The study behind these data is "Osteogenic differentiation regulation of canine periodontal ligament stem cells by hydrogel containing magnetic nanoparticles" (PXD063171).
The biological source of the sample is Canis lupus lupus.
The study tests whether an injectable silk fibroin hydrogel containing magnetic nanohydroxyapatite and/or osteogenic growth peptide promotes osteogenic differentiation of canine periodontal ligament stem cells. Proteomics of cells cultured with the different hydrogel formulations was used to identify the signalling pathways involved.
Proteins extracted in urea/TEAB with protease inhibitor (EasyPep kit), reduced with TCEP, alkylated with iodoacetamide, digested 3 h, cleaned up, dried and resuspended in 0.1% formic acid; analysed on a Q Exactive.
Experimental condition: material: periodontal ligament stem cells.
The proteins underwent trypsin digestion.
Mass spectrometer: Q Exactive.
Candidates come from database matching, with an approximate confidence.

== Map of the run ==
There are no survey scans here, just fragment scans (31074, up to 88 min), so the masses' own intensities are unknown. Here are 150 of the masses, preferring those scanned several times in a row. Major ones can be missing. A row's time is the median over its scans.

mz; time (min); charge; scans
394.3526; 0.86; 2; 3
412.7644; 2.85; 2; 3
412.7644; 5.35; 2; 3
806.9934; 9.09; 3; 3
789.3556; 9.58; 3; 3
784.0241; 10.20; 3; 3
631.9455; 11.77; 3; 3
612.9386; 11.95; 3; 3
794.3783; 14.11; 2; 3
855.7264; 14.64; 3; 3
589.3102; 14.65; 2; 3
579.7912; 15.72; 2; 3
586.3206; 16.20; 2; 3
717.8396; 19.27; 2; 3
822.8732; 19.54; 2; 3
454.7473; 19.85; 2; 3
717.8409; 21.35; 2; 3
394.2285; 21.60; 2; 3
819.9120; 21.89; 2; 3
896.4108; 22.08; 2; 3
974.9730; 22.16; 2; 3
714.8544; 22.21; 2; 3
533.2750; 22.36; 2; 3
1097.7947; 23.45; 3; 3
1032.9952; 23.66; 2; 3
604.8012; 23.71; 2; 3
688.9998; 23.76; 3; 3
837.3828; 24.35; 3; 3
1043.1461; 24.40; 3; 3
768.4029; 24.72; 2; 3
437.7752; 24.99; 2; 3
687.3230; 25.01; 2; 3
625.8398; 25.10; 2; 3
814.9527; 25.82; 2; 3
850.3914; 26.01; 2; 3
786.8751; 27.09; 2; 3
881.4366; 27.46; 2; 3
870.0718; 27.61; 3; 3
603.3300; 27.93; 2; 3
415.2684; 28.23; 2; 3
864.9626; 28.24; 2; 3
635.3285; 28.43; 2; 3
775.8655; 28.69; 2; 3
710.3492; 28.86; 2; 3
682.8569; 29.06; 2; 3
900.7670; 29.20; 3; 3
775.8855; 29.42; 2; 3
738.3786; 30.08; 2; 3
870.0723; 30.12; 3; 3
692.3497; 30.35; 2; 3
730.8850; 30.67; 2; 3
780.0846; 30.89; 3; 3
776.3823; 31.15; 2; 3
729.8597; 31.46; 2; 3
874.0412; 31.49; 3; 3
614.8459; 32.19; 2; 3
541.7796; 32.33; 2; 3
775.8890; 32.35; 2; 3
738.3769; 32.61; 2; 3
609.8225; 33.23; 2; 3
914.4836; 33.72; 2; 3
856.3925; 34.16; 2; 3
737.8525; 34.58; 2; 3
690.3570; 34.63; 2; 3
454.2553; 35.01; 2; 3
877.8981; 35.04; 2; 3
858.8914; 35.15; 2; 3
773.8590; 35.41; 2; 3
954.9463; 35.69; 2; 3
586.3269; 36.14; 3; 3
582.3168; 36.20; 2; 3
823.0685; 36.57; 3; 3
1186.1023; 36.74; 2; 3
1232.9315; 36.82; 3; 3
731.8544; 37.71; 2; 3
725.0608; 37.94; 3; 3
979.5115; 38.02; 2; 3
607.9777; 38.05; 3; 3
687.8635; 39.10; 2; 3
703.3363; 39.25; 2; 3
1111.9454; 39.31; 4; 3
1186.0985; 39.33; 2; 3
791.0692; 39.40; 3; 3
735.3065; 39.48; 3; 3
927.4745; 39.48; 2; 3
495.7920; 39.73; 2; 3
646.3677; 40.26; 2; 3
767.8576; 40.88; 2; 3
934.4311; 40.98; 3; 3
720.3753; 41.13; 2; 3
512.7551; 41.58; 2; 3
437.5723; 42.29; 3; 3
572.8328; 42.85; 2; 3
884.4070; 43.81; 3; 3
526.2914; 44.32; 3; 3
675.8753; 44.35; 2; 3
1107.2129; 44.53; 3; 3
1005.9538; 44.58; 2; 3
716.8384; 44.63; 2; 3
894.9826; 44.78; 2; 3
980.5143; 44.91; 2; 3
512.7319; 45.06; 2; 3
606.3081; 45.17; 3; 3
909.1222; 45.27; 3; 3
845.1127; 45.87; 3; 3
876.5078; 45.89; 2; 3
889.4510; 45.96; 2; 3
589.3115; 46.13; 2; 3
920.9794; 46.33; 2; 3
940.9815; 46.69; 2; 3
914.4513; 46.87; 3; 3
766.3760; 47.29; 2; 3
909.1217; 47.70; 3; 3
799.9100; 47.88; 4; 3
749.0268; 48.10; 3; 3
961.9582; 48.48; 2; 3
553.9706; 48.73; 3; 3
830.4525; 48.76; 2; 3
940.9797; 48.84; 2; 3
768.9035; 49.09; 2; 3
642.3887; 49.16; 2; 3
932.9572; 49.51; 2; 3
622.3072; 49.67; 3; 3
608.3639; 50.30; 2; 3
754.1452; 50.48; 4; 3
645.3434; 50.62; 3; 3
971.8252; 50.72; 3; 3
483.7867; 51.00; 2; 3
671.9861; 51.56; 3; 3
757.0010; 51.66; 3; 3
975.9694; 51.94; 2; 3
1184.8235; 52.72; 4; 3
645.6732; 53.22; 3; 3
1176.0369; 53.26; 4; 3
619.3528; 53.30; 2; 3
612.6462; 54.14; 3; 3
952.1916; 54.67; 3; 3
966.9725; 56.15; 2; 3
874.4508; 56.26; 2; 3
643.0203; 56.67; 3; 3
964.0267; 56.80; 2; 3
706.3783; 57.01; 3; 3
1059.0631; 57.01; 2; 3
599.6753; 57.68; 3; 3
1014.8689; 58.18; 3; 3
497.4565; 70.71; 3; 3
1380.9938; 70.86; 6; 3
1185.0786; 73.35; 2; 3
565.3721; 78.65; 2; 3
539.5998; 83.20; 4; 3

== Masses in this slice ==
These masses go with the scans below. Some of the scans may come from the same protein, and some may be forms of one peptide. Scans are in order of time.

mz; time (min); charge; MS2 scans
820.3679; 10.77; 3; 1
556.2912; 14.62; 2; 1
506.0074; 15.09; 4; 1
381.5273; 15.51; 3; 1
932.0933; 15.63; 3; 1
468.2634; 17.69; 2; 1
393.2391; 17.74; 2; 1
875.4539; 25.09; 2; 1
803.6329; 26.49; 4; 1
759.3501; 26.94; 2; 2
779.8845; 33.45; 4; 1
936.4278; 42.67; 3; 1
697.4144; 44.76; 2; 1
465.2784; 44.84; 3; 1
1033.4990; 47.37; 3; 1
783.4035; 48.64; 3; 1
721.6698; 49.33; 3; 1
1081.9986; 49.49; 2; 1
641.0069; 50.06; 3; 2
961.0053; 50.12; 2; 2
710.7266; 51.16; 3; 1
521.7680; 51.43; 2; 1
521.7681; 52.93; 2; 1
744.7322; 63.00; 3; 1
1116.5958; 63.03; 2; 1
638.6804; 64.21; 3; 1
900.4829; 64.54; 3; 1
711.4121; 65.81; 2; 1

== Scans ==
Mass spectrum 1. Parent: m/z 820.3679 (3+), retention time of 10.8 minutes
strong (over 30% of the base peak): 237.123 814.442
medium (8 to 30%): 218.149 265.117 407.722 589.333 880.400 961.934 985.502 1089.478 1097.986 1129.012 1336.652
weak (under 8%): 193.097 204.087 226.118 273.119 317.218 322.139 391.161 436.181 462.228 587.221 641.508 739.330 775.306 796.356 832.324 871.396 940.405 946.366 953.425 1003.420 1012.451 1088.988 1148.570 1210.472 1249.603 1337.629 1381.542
Peptide call: TYGNTYGGDGHSTYGNPQGNTVAK
Confidence in the match: 0.99
Source protein: Glycoprotein Xg (XG, A0A8C0N3G0)
What each peak is:
218.149 y2
226.118 int PQ
237.123 a2
265.117 b2
273.119 int GNT
317.218 y3
322.139 b3
407.722 y8^2+
436.181 b4
589.333 y6
814.442 y8
871.396 y18-H2O^2+
880.400 y18^2+
953.425 y19-NH3^2+
961.934 y19^2+
985.502 y10
1012.451 y20^2+
1088.988 y22-H2O^2+
1089.478 y22-NH3^2+
1097.986 y22^2+
1148.570 y11
1210.472 b12
1249.603 y12
1336.652 y13

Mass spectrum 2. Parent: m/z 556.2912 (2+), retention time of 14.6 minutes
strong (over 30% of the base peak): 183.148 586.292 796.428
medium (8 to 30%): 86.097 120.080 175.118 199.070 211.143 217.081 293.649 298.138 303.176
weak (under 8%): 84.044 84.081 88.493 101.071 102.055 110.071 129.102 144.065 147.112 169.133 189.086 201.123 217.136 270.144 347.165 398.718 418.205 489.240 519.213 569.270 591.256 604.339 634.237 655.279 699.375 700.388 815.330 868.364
Peptide call: DTVPLPADGAR
Confidence in the match: 0.99
Source protein: Phosphoenolpyruvate carboxykinase [GTP], mitochondrial (PCK2, A0A8P0TCH6)
What each peak is:
86.097 immonium L/I
175.118 y1
183.148 int PL-CO
189.086 a2
199.070 b2-H2O
201.123 int TV
211.143 int PL
217.081 b2
293.649 y6^2+
298.138 b3-H2O
303.176 y3
398.718 y8^2+
418.205 y4
489.240 y5
569.270 y6-NH3
586.292 y6
699.375 y7
796.428 y8

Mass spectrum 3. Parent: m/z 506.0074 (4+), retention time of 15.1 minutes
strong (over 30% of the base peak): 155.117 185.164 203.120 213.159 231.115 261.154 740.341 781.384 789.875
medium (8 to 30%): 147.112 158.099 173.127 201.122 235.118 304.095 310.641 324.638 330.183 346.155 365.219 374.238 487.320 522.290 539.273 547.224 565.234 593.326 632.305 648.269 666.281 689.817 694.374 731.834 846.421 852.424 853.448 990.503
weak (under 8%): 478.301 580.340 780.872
Peptide call: VMVIVTDGESHDNHLLNK
Confidence in the match: 0.99
Source protein: Integrin alpha-1 (ITGA1, A0A8C0R9C3)
What each peak is:
147.112 y1
173.127 int VT-CO
185.164 int VI-CO
201.122 int VT
203.120 a2
213.159 int VI
231.115 b2
261.154 y2
330.183 b3
374.238 y3
487.320 y4
539.273 y9^2+
632.305 y11^2+
689.817 y12^2+
731.834 y13-NH3^2+
740.341 y13^2+
780.872 y14-H2O^2+
789.875 y14^2+
846.421 y15^2+
853.448 y7
990.503 y8

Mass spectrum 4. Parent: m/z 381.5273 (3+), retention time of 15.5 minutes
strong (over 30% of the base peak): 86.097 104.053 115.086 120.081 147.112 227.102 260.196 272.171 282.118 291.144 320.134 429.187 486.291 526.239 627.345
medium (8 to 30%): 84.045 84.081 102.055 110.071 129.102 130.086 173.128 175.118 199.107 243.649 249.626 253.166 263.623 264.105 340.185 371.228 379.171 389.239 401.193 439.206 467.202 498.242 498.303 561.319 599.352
Peptide call: SGHFPMPELK
Confidence in the match: 0.99
Source protein: Integrin alpha-1 (ITGA1, A0A8C0R9C3)
What each peak is:
84.045 immonium E-H2O
84.081 immonium K-NH3
86.097 immonium L/I
102.055 immonium E
104.053 immonium M
110.071 immonium H
120.081 immonium F
129.102 y1-H2O
130.086 y1-NH3
147.112 y1
199.107 int PE-CO
227.102 int PE
243.649 y4^2+
260.196 y2
263.623 b5^2+
264.105 b3-H2O
282.118 b3
320.134 b6-H2O^2+
340.185 int PEL
371.228 y3-H2O
389.239 y3
401.193 a4
429.187 b4
439.206 int GHFP
486.291 y4
498.242 a5
526.239 b5

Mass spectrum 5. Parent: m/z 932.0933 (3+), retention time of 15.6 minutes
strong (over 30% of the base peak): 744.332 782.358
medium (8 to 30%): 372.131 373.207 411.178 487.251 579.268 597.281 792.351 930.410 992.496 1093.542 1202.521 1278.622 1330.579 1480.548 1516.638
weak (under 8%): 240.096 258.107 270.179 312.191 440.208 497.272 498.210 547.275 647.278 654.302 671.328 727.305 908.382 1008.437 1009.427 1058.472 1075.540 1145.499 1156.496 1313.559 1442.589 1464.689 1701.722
Peptide call: C(+57.02)LHSVGQPLTGQGEQGSQWPC(+57.02)NPEK
Confidence in the match: 0.99
Source protein: Phosphoenolpyruvate carboxykinase [GTP], mitochondrial (PCK2, A0A8P0TCH6)
What each peak is:
240.096 int EQ-H2O
258.107 int EQ
312.191 int PLT
372.131 int PC(+57.02)N
373.207 y3
411.178 b3
440.208 b8^2+
487.251 y4
497.272 int PLTGQ
498.210 b4
547.275 b10^2+
579.268 b5-H2O
597.281 b5
647.278 y5
654.302 b6
727.305 y6-NH3
744.332 y6
782.358 b7
930.410 y7
992.496 b9
1058.472 y8
1075.540 b10-H2O
1093.542 b10
1145.499 y9
1202.521 y10
1278.622 b12
1313.559 y11-NH3
1330.579 y11
1442.589 y12-NH3
1464.689 b14
1516.638 y13
1701.722 y15

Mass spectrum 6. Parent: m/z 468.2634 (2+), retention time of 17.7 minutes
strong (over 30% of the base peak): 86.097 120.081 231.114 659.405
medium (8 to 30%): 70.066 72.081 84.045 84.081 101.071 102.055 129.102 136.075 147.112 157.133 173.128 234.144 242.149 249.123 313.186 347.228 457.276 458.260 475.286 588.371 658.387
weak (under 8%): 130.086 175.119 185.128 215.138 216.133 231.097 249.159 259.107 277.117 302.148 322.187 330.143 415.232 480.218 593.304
Peptide call: EFAIQISK
Confidence in the match: 0.99
Source protein: Integrin alpha-1 (ITGA1, A0A8C0R9C3)
What each peak is:
84.045 immonium E-H2O
84.081 immonium K-NH3
86.097 immonium L/I
101.071 immonium Q
102.055 a1
120.081 immonium F
129.102 y1-H2O
130.086 y1-NH3
147.112 y1
157.133 int AI-CO
185.128 int AI
216.133 y2-H2O
234.144 y2
242.149 int IQ
249.123 a2
259.107 b2-H2O
277.117 b2
313.186 int AIQ
330.143 b3-H2O
347.228 y3
457.276 y4-H2O
458.260 y4-NH3
475.286 y4
588.371 y5
659.405 y6

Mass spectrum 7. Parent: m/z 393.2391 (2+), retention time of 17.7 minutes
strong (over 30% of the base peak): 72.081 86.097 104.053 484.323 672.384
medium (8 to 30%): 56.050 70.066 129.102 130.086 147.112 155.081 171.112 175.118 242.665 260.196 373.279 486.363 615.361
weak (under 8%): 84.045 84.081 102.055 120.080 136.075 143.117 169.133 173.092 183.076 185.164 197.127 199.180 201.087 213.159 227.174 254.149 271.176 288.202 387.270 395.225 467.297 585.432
Peptide call: LGMPVLR
Confidence in the match: 0.99
Source protein: Phosphoenolpyruvate carboxykinase [GTP], mitochondrial (PCK2, A0A8P0TCH6)
What each peak is:
70.066 immonium P
72.081 immonium V
86.097 immonium L/I
104.053 immonium M
143.117 a2
169.133 int PV-CO
171.112 b2
175.118 y1
185.164 int VL-CO
197.127 int PV
213.159 int VL
242.665 y4^2+
271.176 y2-NH3
288.202 y2
387.270 y3
467.297 y4-NH3
484.323 y4
615.361 y5
672.384 y6

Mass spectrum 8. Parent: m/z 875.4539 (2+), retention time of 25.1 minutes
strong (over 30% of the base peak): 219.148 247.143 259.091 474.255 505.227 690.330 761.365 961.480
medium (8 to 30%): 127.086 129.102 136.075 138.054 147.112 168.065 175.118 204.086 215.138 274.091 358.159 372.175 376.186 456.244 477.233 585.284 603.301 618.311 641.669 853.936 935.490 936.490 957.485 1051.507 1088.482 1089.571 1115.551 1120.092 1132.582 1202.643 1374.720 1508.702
Peptide call: FVEEIK(+43.01)SIASEPTEK
Confidence in the match: 0.90
Source protein: Integrin alpha-1 (ITGA1, A0A8C0R9C3)
What each peak is:
129.102 y1-H2O
147.112 y1
219.148 a2
247.143 b2
259.091 int EE
358.159 int VEE
372.175 int EEI
376.186 b3
456.244 y4-H2O
474.255 y4
477.233 a4
505.227 b4
585.284 y5-H2O
603.301 y5
618.311 b5
690.330 y6
761.365 y7
961.480 y9
1115.551 y10-NH3
1132.582 y10

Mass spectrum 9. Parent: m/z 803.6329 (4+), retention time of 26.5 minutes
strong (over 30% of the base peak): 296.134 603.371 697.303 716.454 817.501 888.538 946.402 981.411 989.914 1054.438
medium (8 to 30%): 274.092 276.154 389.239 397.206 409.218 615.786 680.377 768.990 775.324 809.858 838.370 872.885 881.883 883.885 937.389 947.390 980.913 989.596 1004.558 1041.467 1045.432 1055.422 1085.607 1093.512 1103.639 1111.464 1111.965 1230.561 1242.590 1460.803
Peptide call: SAHLC(+57.02)QPEGIHIC(+57.02)DGSESENTATLTLLEK with an M+1 precursor
Confidence in the match: 0.99
Source protein: Phosphoenolpyruvate carboxykinase [GTP], mitochondrial (PCK2, A0A8P0TCH6)
What each peak is:
276.154 y2
296.134 b3
389.239 y3
397.206 int PEGI
409.218 b4
603.371 y5
615.786 b11^2+
697.303 b6
716.454 y6
809.858 b14^2+
817.501 y7
838.370 b15^2+
872.885 b16-H2O^2+
881.883 b16^2+
888.538 y8
937.389 b17-H2O^2+
946.402 b17^2+
980.913 b18-H2O^2+
981.411 b18-NH3^2+
989.596 y9
989.914 b18^2+
1045.432 b19-H2O^2+
1054.438 b19^2+
1085.607 y10-H2O
1093.512 b10
1103.639 y10
1111.464 b20^2+
1111.965 b20^2+ isotope
1230.561 b11

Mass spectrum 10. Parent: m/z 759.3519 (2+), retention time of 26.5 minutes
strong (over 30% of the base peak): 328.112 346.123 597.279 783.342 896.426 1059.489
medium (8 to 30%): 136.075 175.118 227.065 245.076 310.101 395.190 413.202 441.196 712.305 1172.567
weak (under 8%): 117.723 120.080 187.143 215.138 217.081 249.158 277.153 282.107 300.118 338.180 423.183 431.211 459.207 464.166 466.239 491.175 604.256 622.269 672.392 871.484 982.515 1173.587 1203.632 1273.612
Peptide call: EDTIYIADMQYR
Confidence in the match: 0.99
Source protein: Integrin alpha-1 (ITGA1, A0A8C0R9C3)
What each peak is:
136.075 immonium Y
175.118 y1
187.143 int TI-CO
215.138 int TI
217.081 a2
227.065 b2-H2O
245.076 b2
249.158 int IY-CO
277.153 int IY
328.112 b3-H2O
338.180 y2
346.123 b3
431.211 a4
441.196 b4-H2O
459.207 b4
466.239 y3
597.279 y4
604.256 b5-H2O
622.269 b5
712.305 y5
783.342 y6
896.426 y7
1059.489 y8
1172.567 y9
1273.612 y10

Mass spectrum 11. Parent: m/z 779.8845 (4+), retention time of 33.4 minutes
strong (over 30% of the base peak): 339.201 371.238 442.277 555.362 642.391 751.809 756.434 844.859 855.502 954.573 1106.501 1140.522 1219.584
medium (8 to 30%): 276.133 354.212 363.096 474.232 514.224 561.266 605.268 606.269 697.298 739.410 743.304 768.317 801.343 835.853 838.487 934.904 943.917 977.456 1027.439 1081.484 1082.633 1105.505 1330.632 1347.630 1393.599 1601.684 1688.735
Peptide call: C(+57.02)GHLHYTTGIC(+57.02)SDVSPTFQVVNSIAPVR with an M+1 precursor
Confidence in the match: 0.99
Source protein: Integrin alpha-1 (ITGA1, A0A8C0R9C3)
What each peak is:
276.133 int FQ
354.212 y3-NH3
363.096 int C(+57.02)SD
371.238 y3
442.277 y4
474.232 int PTFQ
514.224 b9^2+
555.362 y5
642.391 y6
739.410 y7-NH3
751.809 b13^2+
756.434 y7
768.317 b6
801.343 b14^2+
835.853 b15-H2O^2+
844.859 b15^2+
855.502 y8
934.904 b17-H2O^2+
943.917 b17^2+
954.573 y9
1027.439 b9
1082.633 y10
1140.522 b10
1601.684 b14

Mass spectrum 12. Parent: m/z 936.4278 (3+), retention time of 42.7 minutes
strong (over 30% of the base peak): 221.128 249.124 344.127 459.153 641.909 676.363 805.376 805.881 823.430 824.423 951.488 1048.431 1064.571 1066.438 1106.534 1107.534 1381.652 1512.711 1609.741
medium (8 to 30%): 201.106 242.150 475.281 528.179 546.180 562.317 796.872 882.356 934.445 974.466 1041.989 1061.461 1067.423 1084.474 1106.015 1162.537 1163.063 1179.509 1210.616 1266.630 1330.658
Peptide call: TFTTNDSDTTIPMDDSLQFNSSLQK with an M+1 precursor
Confidence in the match: 0.98
Source protein: Golgi SNAP receptor complex member 2 (GOSR2, A0A8C0MU29)
What each peak is:
221.128 a2
242.150 int LQ
249.124 b2
344.127 int PMD
459.153 int PMDD
475.281 y4
562.317 y5
676.363 y6
796.872 y14-NH3^2+
805.376 y14^2+
805.881 y14^2+ isotope
823.430 y7
882.356 b8
934.445 y8-NH3
951.488 y8
1064.571 y9
1066.438 b10-H2O
1067.423 b10-NH3
1179.509 b11-H2O
1266.630 y11
1381.652 y12
1512.711 y13
1609.741 y14

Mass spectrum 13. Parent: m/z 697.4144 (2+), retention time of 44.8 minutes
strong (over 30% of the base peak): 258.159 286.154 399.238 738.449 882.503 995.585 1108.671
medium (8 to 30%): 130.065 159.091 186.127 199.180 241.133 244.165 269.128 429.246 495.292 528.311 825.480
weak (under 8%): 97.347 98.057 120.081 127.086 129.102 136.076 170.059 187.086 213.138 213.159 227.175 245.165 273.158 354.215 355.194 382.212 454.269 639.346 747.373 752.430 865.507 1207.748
Peptide call: WVLIGSPLVGQPK
Confidence in the match: 0.99
Source protein: Integrin alpha-1 (ITGA1, A0A8C0R9C3)
What each peak is:
129.102 y1-H2O
159.091 immonium W
199.180 int LI-CO
213.159 int VL
227.175 int LI
244.165 y2
258.159 a2
286.154 b2
354.215 y3-H2O
355.194 y3-NH3
399.238 b3
429.246 y4
495.292 int PLVGQ
528.311 y5
738.449 y7
825.480 y8
882.503 y9
995.585 y10
1108.671 y11
1207.748 y12

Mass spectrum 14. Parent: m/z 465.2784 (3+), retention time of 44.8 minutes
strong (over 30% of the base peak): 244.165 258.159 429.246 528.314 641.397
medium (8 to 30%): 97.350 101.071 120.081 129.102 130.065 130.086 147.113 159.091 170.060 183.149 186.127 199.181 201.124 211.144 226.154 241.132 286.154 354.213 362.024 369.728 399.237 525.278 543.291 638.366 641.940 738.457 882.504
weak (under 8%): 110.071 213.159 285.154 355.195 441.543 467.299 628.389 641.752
Same neutral mass as scan 13, in a different charge state and at about the same time. Recurring here: that scan's b2, b3, y2, y4, y5 and y9.
Peptide call: WVLIGSPLVGQPK
Confidence in the match: 0.99
Source protein: Integrin alpha-1 (ITGA1, A0A8C0R9C3)
What each peak is:
101.071 immonium Q
129.102 y1-H2O
130.086 y1-NH3
147.113 y1
159.091 immonium W
183.149 int PL-CO
211.144 int PL
213.159 int VL
226.154 y2-H2O
244.165 y2
258.159 a2
285.154 int VGQ
286.154 b2
354.213 y3-H2O
355.195 y3-NH3
369.728 y7^2+
399.237 b3
429.246 y4
528.314 y5
638.366 b6-H2O
641.397 y6
882.504 y9

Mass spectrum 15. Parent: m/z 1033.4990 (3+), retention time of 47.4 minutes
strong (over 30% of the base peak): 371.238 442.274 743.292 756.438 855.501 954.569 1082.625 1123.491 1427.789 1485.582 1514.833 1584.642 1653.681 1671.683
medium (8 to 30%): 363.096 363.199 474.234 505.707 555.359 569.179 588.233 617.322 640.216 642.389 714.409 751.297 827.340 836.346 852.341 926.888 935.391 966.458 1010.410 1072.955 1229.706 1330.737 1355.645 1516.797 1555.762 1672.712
Peptide call: C(+39.99)GHLHYTTGIC(+57.02)SDVSPTFQVVNSIAPVR
Confidence in the match: 0.70
Runners-up: something unlisted 0.30
Source protein: Integrin alpha-1 (ITGA1, A0A8C0R9C3), if the peptide is right
What each peak is:
363.096 int C(+57.02)SD
371.238 y3
442.274 y4
474.234 int PTFQ
505.707 b9^2+
555.359 y5
588.233 b5
642.389 y6
714.409 y13^2+
743.292 b13^2+
751.297 b6
756.438 y7
827.340 b15-H2O^2+
836.346 b15^2+
852.341 b7
855.501 y8
935.391 b17^2+
954.569 y9
1010.410 b9
1072.955 b19^2+
1082.625 y10
1123.491 b10
1229.706 y11
1330.737 y12
1427.789 y13
1485.582 b13
1514.833 y14
1584.642 b14
1653.681 b15-H2O
1671.683 b15

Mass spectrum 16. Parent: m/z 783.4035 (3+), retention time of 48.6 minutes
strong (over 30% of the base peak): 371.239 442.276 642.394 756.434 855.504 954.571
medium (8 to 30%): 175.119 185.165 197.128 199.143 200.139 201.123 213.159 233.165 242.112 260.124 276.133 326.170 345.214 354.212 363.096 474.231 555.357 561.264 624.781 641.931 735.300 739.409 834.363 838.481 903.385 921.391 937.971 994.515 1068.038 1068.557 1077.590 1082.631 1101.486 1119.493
Peptide call: TTGIC(+57.02)SDVSPTFQVVNSIAPVR
Confidence in the match: 0.99
Source protein: Integrin alpha-1 (ITGA1, A0A8C0R9C3)
What each peak is:
175.119 y1
197.128 int PV
199.143 int VV
201.123 int SI
242.112 b3-H2O
260.124 b3
276.133 int FQ
354.212 y3-NH3
363.096 int C(+57.02)SD
371.239 y3
442.276 y4
474.231 int PTFQ
555.357 y5
642.394 y6
735.300 b7
739.409 y7-NH3
756.434 y7
834.363 b8
838.481 y8-NH3
855.504 y8
903.385 b9-H2O
921.391 b9
954.571 y9
1082.631 y10
1101.486 b11-H2O
1119.493 b11

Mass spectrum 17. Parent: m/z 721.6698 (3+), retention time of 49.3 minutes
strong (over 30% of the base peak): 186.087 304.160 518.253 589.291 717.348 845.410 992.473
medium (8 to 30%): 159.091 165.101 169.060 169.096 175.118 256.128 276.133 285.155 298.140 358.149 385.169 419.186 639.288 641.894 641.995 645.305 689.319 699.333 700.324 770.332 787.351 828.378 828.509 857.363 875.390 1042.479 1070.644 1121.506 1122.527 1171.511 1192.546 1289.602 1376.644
Peptide call: GQLGNWMSPAEFQQAVDER
Confidence in the match: 0.99
Source protein: Phosphoenolpyruvate carboxykinase [GTP], mitochondrial (PCK2, A0A8P0TCH6)
What each peak is:
159.091 immonium W
169.060 b2-NH3
169.096 int PA
175.118 y1
186.087 b2
256.128 int SPA
276.133 int FQ
285.155 int LGN
298.140 int PAE
304.160 y2
358.149 int GNW
385.169 int SPAE
419.186 y3
518.253 y4
589.291 y5
639.288 b6-NH3
645.305 y11^2+
699.333 y6-H2O
700.324 y6-NH3
717.348 y6
770.332 b7-NH3
787.351 b7
828.378 y7-NH3
845.410 y7
857.363 b8-NH3
992.473 y8
1042.479 b10
1121.506 y9
1171.511 b11
1192.546 y10
1289.602 y11
1376.644 y12

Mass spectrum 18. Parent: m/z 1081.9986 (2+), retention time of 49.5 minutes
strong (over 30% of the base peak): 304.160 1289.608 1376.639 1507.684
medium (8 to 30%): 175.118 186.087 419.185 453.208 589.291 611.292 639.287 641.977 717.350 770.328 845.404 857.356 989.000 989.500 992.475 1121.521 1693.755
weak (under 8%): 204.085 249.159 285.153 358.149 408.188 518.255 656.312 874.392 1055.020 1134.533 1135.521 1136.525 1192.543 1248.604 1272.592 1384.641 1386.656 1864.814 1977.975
The same neutral mass as scan 17, at another charge and at about the same time. Recurring here: scan 17's y4, y5, y6, y7, y8, y9, y11 and y12.
Peptide call: GQLGNWMSPAEFQQAVDER
Confidence in the match: 0.99
Source protein: Phosphoenolpyruvate carboxykinase [GTP], mitochondrial (PCK2, A0A8P0TCH6)
What each peak is:
175.118 y1
186.087 b2
285.153 int LGN
304.160 y2
358.149 int GNW
419.185 y3
453.208 b5-NH3
518.255 y4
589.291 y5
639.287 b6-NH3
656.312 b6
717.350 y6
770.328 b7-NH3
845.404 y7
857.356 b8-NH3
992.475 y8
1121.521 y9
1289.608 y11
1376.639 y12
1507.684 y13
1693.755 y14
1864.814 y16

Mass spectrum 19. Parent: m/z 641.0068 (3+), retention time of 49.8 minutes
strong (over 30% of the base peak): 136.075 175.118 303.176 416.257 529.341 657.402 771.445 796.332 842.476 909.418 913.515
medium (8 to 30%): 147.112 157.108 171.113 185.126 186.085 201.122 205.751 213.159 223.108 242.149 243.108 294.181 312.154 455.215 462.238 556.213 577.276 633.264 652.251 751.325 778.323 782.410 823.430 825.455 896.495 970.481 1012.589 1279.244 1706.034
Peptide call: YSSTEEVLVAANQIIQR
Confidence in the match: 0.99
Source protein: Integrin alpha-1 (ITGA1, A0A8C0R9C3)
What each peak is:
136.075 immonium Y
157.108 y1-H2O
171.113 int VA
175.118 y1
186.085 int AN
213.159 int VL
223.108 a2
242.149 int QI
243.108 int NQ
303.176 y2
416.257 y3
529.341 y4
657.402 y5
771.445 y6
778.323 b7-H2O
796.332 b7
825.455 y7-NH3
842.476 y7
896.495 y8-NH3
909.418 b8
913.515 y8
1012.589 y9

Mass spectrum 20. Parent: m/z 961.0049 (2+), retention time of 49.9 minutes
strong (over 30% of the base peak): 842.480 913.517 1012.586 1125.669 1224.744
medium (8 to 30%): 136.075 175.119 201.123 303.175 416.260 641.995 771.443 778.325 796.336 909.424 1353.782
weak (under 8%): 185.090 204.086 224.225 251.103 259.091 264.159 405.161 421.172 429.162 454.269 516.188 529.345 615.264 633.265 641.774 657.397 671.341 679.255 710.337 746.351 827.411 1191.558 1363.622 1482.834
Same neutral mass as scan 19, in a different charge state and at about the same time. The peaks in common include that scan's y2, y3, y4, y5, y6, y7, y8 and y9.
Peptide call: YSSTEEVLVAANQIIQR
Confidence in the match: 0.99
Source protein: Integrin alpha-1 (ITGA1, A0A8C0R9C3)
What each peak is:
136.075 immonium Y
175.119 y1
251.103 b2
259.091 int EE
303.175 y2
405.161 int SSTE
416.260 y3
421.172 b4-H2O
529.345 y4
657.397 y5
679.255 b6-H2O
771.443 y6
778.325 b7-H2O
796.336 b7
842.480 y7
909.424 b8
913.517 y8
1012.586 y9
1125.669 y10
1224.744 y11
1353.782 y12
1482.834 y13

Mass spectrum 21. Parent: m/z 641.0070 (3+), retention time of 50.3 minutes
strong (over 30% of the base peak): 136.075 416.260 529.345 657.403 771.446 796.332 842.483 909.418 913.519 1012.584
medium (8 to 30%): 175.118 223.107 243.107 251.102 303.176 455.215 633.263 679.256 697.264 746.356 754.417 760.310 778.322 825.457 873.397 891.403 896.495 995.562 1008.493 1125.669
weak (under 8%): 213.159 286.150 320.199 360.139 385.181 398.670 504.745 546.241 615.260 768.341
Same precursor as scan 19. Shared peaks include scan 19's y2, y3, y4, y5, y6, y7, y8 and y9.
Peptide call: YSSTEEVLVAANQIIQR
Confidence in the match: 0.99
Source protein: Integrin alpha-1 (ITGA1, A0A8C0R9C3)
What each peak is:
136.075 immonium Y
175.118 y1
213.159 int VL
223.107 a2
243.107 int NQ
251.102 b2
286.150 y2-NH3
303.176 y2
360.139 int TEE
385.181 int AANQ
416.260 y3
529.345 y4
657.403 y5
679.256 b6-H2O
697.264 b6
754.417 y6-NH3
768.341 a7
771.446 y6
778.322 b7-H2O
796.332 b7
825.457 y7-NH3
842.483 y7
891.403 b8-H2O
896.495 y8-NH3
909.418 b8
913.519 y8
995.562 y9-NH3
1008.493 b9
1012.584 y9
1125.669 y10

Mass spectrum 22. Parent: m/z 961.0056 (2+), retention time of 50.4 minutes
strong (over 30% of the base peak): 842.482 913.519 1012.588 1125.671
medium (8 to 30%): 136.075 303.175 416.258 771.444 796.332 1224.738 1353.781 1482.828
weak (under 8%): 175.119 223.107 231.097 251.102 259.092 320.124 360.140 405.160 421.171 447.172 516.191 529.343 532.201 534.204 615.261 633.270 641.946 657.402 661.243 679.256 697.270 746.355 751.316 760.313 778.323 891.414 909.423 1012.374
Same precursor as scan 20. The peaks in common include scan 20's y6, y7, y8, y9, y10, y11, y12 and y13.
Peptide call: YSSTEEVLVAANQIIQR
Confidence in the match: 0.99
Source protein: Integrin alpha-1 (ITGA1, A0A8C0R9C3)
What each peak is:
136.075 immonium Y
175.119 y1
223.107 a2
231.097 int TE
251.102 b2
259.092 int EE
303.175 y2
320.124 b3-H2O
360.140 int TEE
405.160 int SSTE
416.258 y3
421.171 b4-H2O
447.172 int STEE
529.343 y4
657.402 y5
679.256 b6-H2O
697.270 b6
771.444 y6
778.323 b7-H2O
796.332 b7
842.482 y7
891.414 b8-H2O
909.423 b8
913.519 y8
1012.588 y9
1125.671 y10
1224.738 y11
1353.781 y12
1482.828 y13

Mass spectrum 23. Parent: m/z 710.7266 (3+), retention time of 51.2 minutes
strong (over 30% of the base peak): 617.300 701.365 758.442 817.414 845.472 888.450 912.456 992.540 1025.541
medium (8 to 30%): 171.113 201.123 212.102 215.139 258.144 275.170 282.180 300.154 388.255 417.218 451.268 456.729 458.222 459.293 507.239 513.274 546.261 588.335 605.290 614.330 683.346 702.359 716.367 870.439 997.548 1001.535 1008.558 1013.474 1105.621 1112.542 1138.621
Peptide call: TIVHYSPNLIFSGIEAIQK
Confidence in the match: 0.99
Source protein: Integrin alpha-1 (ITGA1, A0A8C0R9C3)
What each peak is:
171.113 int GI
212.102 int PN
215.139 b2
258.144 y2-NH3
275.170 y2
300.154 int GIE
388.255 y3
451.268 b4
456.729 b8^2+
459.293 y4
513.274 b9^2+
588.335 y5
614.330 b5
683.346 b6-H2O
701.365 b6
758.442 y7
845.472 y8
912.456 b8
992.540 y9
997.548 a9
1025.541 b9
1105.621 y10
1138.621 b10
Another precursor seems to contribute: ISVMGGEQAASVLATVAENQR [z=3] - b2 201.123, y3 417.218, y4 546.261, y5 617.300, y6 716.367, y7 817.414, y8 888.450, y9 1001.535

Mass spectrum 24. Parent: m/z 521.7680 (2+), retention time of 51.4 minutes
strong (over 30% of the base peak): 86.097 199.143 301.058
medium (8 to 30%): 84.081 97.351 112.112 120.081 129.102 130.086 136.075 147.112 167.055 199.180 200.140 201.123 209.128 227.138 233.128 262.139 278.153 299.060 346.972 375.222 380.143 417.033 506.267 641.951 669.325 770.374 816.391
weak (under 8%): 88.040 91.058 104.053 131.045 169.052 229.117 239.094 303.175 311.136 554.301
Peptide call: (+26.02)-LSFYMLDK
Confidence in the match: 0.85
Runners-up: something unlisted 0.15
Source protein: Integrin alpha-1 (ITGA1, A0A8C0R9C3)
What each peak is:
84.081 immonium K-NH3
86.097 immonium L/I
88.040 immonium D
104.053 immonium M
112.112 a1
120.081 immonium F
129.102 y1-H2O
130.086 y1-NH3
136.075 immonium Y
147.112 y1
199.143 a2
201.123 int LD-CO
209.128 b2-H2O
227.138 b2
229.117 int LD
262.139 y2
311.136 int FY
375.222 y3
506.267 y4
669.325 y5
816.391 y6

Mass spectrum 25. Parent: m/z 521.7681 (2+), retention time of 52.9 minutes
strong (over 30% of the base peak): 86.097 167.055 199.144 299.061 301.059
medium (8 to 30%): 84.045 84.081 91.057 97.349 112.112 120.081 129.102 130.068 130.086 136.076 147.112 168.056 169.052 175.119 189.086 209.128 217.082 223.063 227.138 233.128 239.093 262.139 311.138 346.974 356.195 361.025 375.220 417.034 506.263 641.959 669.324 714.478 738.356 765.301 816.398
Same precursor as scan 24. Recurring here: scan 24's b2, y1, y2, y3, y4, y5 and y6.
Peptide call: (+26.02)-LSFYMLDK
Confidence in the match: 0.85
Runners-up: something unlisted 0.15
Source protein: Integrin alpha-1 (ITGA1, A0A8C0R9C3)
What each peak is:
84.081 immonium K-NH3
86.097 immonium L/I
112.112 a1
120.081 immonium F
129.102 y1-H2O
130.086 y1-NH3
136.076 immonium Y
147.112 y1
199.144 a2
209.128 b2-H2O
227.138 b2
262.139 y2
311.138 int FY
356.195 b3-H2O
375.220 y3
506.263 y4
669.324 y5
816.398 y6

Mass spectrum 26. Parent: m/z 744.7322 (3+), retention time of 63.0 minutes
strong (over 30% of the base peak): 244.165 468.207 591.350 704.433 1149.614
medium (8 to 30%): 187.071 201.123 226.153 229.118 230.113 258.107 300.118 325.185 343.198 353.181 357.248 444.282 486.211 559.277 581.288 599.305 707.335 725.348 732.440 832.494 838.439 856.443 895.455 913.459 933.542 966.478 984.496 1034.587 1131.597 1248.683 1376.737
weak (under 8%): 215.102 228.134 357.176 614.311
Peptide call: EGALDLSGLGAVDTTQLFSLPK
Confidence in the match: 0.99
Source protein: Phosphoenolpyruvate carboxykinase [GTP], mitochondrial (PCK2, A0A8P0TCH6)
What each peak is:
187.071 b2
201.123 int LS
215.102 int VD
226.153 y2-H2O
228.134 int GLG
229.118 int LD
230.113 a3
244.165 y2
258.107 b3
325.185 int TQL-H2O
343.198 int TQL
353.181 b4-H2O
357.176 int GALD
357.248 y3
444.282 y4
468.207 b5-H2O
486.211 b5
581.288 b6-H2O
591.350 y5
599.305 b6
704.433 y6
725.348 b8-H2O
832.494 y7
838.439 b9-H2O
856.443 b9
895.455 b10-H2O
913.459 b10
933.542 y8
966.478 b11-H2O
984.496 b11
1034.587 y9
1131.597 y10-H2O
1149.614 y10
1248.683 y11
1376.737 y13

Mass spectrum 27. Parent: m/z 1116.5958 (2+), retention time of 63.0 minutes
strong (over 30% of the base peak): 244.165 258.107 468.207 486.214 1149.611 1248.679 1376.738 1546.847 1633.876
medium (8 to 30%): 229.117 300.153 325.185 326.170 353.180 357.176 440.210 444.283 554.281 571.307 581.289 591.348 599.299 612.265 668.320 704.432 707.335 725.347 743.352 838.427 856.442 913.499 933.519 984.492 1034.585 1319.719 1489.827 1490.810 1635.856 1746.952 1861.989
The same neutral mass as scan 26, at another charge and at about the same time. Shared peaks include that scan's y2, y4, y5, y6, y9, y10, y11 and y13.
Peptide call: EGALDLSGLGAVDTTQLFSLPK
Confidence in the match: 0.99
Source protein: Phosphoenolpyruvate carboxykinase [GTP], mitochondrial (PCK2, A0A8P0TCH6)
What each peak is:
229.117 int LD
244.165 y2
258.107 b3
300.153 int ALD
353.180 b4-H2O
357.176 int GALD
444.283 y4
468.207 b5-H2O
486.214 b5
571.307 a6
581.289 b6-H2O
591.348 y5
599.299 b6
668.320 b7-H2O
704.432 y6
725.347 b8-H2O
743.352 b8
838.427 b9-H2O
856.442 b9
984.492 b11
1034.585 y9
1149.611 y10
1248.679 y11
1319.719 y12
1376.738 y13
1489.827 y14
1546.847 y15
1633.876 y16
1746.952 y17
1861.989 y18

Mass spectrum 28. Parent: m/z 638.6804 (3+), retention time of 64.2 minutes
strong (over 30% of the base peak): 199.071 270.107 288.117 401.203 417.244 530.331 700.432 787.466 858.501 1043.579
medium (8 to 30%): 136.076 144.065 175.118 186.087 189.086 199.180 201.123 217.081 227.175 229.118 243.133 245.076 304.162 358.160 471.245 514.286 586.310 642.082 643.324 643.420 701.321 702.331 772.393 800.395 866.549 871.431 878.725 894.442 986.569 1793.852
Peptide call: DTALLEDLGQASGLLLER
Confidence in the match: 0.99
Source protein: Methyltransferase-like 26 (METTL26, A0A8P0NKP5)
What each peak is:
175.118 y1
186.087 int GQ
189.086 a2
199.071 b2-H2O
199.180 int LL-CO
201.123 int DL-CO
217.081 b2
227.175 int LL
229.118 int DL
243.133 int LE
245.076 int ED
270.107 b3-H2O
288.117 b3
304.162 y2
358.160 int LED
401.203 b4
417.244 y3
471.245 int LLED
514.286 b5
530.331 y4
643.324 b6
643.420 y5
700.432 y6
787.466 y7
858.501 y8
871.431 b8
986.569 y9
1043.579 y10

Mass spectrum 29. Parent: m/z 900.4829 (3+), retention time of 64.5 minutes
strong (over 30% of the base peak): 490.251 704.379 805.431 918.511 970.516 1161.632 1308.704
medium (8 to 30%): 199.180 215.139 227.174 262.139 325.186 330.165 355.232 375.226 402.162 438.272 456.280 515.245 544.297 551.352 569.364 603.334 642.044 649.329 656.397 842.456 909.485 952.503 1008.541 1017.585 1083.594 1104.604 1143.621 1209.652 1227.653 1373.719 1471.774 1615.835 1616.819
Peptide call: ILQTLSGEQIGSYFGSVLTTIDIDK with an M+1 precursor
Confidence in the match: 0.99
Source protein: Integrin alpha-1 (ITGA1, A0A8C0R9C3)
What each peak is:
199.180 a2
215.139 int TL
227.174 b2
262.139 y2
330.165 int TID
355.232 b3
375.226 y3
402.162 int SGEQ
438.272 b4-H2O
456.280 b4
490.251 y4
544.297 y10-NH3^2+
551.352 b5-H2O
569.364 b5
603.334 y5
656.397 b6
704.379 y6
805.431 y7
842.456 b8
918.511 y8
952.503 b9-H2O
970.516 b9
1017.585 y9
1083.594 b10
1104.604 y10
1143.621 y11-H2O
1161.632 y11
1209.652 b12-H2O
1227.653 b12
1308.704 y12
1471.774 y13
1615.835 y15

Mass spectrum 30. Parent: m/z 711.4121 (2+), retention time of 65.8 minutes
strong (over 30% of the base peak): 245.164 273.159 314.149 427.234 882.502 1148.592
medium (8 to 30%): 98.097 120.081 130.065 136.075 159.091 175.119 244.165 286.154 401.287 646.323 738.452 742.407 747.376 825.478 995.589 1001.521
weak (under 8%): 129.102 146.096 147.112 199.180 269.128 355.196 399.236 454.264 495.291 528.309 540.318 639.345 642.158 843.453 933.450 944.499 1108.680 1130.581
Relative to scan 13, the neutral mass is about 28.00 Da heavier. Recurring here: that scan's y2, y5, y7, y8, y9, y10 and y11. Moved by the same mass: scan 13's b2 to 314.149, b3 to 427.234.
Peptide call: (+27.99)-WVLIGSPLVGQPK
Confidence in the match: 0.90
Source protein: Integrin alpha-1 (ITGA1, A0A8C0R9C3)
What each peak is:
129.102 y1-H2O
147.112 y1
159.091 immonium W
244.165 y2
286.154 a2
314.149 b2
355.196 y3-NH3
399.236 a3
427.234 b3
495.291 int PLVGQ
528.309 y5
540.318 b4
738.452 y7
825.478 y8
882.502 y9
995.589 y10
1108.680 y11

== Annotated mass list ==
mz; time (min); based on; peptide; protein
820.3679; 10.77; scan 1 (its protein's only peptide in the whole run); TYGNTYGGDGHSTYGNPQGNTVAK; Glycoprotein Xg (A0A8C0N3G0) (rests on one peptide)
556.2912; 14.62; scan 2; DTVPLPADGAR; PCK2
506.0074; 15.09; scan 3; VMVIVTDGESHDNHLLNK; ITGA1
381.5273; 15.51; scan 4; SGHFPMPELK; ITGA1
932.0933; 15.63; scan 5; C(+57.02)LHSVGQPLTGQGEQGSQWPC(+57.02)NPEK; PCK2
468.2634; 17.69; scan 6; EFAIQISK; ITGA1
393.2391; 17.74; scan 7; LGMPVLR; PCK2
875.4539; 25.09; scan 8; FVEEIK(+43.01)SIASEPTEK; ITGA1
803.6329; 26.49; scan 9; SAHLC(+57.02)QPEGIHIC(+57.02)DGSESENTATLTLLEK with an M+1 precursor; PCK2
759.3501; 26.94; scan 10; EDTIYIADMQYR; ITGA1
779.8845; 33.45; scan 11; C(+57.02)GHLHYTTGIC(+57.02)SDVSPTFQVVNSIAPVR with an M+1 precursor; ITGA1
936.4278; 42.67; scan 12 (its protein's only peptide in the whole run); TFTTNDSDTTIPMDDSLQFNSSLQK with an M+1 precursor; GOSR2 (rests on one peptide)
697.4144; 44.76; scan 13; WVLIGSPLVGQPK; ITGA1
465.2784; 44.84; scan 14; WVLIGSPLVGQPK; ITGA1
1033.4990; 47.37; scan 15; C(+39.99)GHLHYTTGIC(+57.02)SDVSPTFQVVNSIAPVR (uncertain); ITGA1, if the peptide is right
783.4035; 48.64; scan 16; TTGIC(+57.02)SDVSPTFQVVNSIAPVR; ITGA1
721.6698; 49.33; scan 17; GQLGNWMSPAEFQQAVDER; PCK2
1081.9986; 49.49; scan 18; GQLGNWMSPAEFQQAVDER; PCK2
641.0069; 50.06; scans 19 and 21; YSSTEEVLVAANQIIQR; ITGA1
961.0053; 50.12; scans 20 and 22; YSSTEEVLVAANQIIQR; ITGA1
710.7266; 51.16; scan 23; TIVHYSPNLIFSGIEAIQK; ITGA1
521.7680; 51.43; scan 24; (+26.02)-LSFYMLDK; ITGA1
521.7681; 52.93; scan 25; (+26.02)-LSFYMLDK; ITGA1
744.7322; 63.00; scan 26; EGALDLSGLGAVDTTQLFSLPK; PCK2
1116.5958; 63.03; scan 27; EGALDLSGLGAVDTTQLFSLPK; PCK2
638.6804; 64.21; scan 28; DTALLEDLGQASGLLLER; METTL26
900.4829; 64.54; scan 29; ILQTLSGEQIGSYFGSVLTTIDIDK with an M+1 precursor; ITGA1
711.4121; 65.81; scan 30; (+27.99)-WVLIGSPLVGQPK; ITGA1

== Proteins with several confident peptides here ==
- Scans 2, 5, 7, 9, 17, 18, 26 and 27: 6 peptides of Phosphoenolpyruvate carboxykinase [GTP], mitochondrial (PCK2, A0A8P0TCH6). These scans cover residues 288-316, 355-384, 431-437, 447-471 and 816-837 of its 877 residues.
- Scans 3, 4, 6, 8, 10, 11, 13, 14, 16, 19, 20, 21, 22, 23, 24, 25, 29 and 30: 12 peptides of Integrin alpha-1 (ITGA1, A0A8C0R9C3). These scans cover residues 90-102, 167-194, 256-272, 304-321, 352-366, 505-529, 740-751, 787-794, 885-903, 1020-1029 and 1155-1162 of its 1208 residues. Scan 15 may belong here too.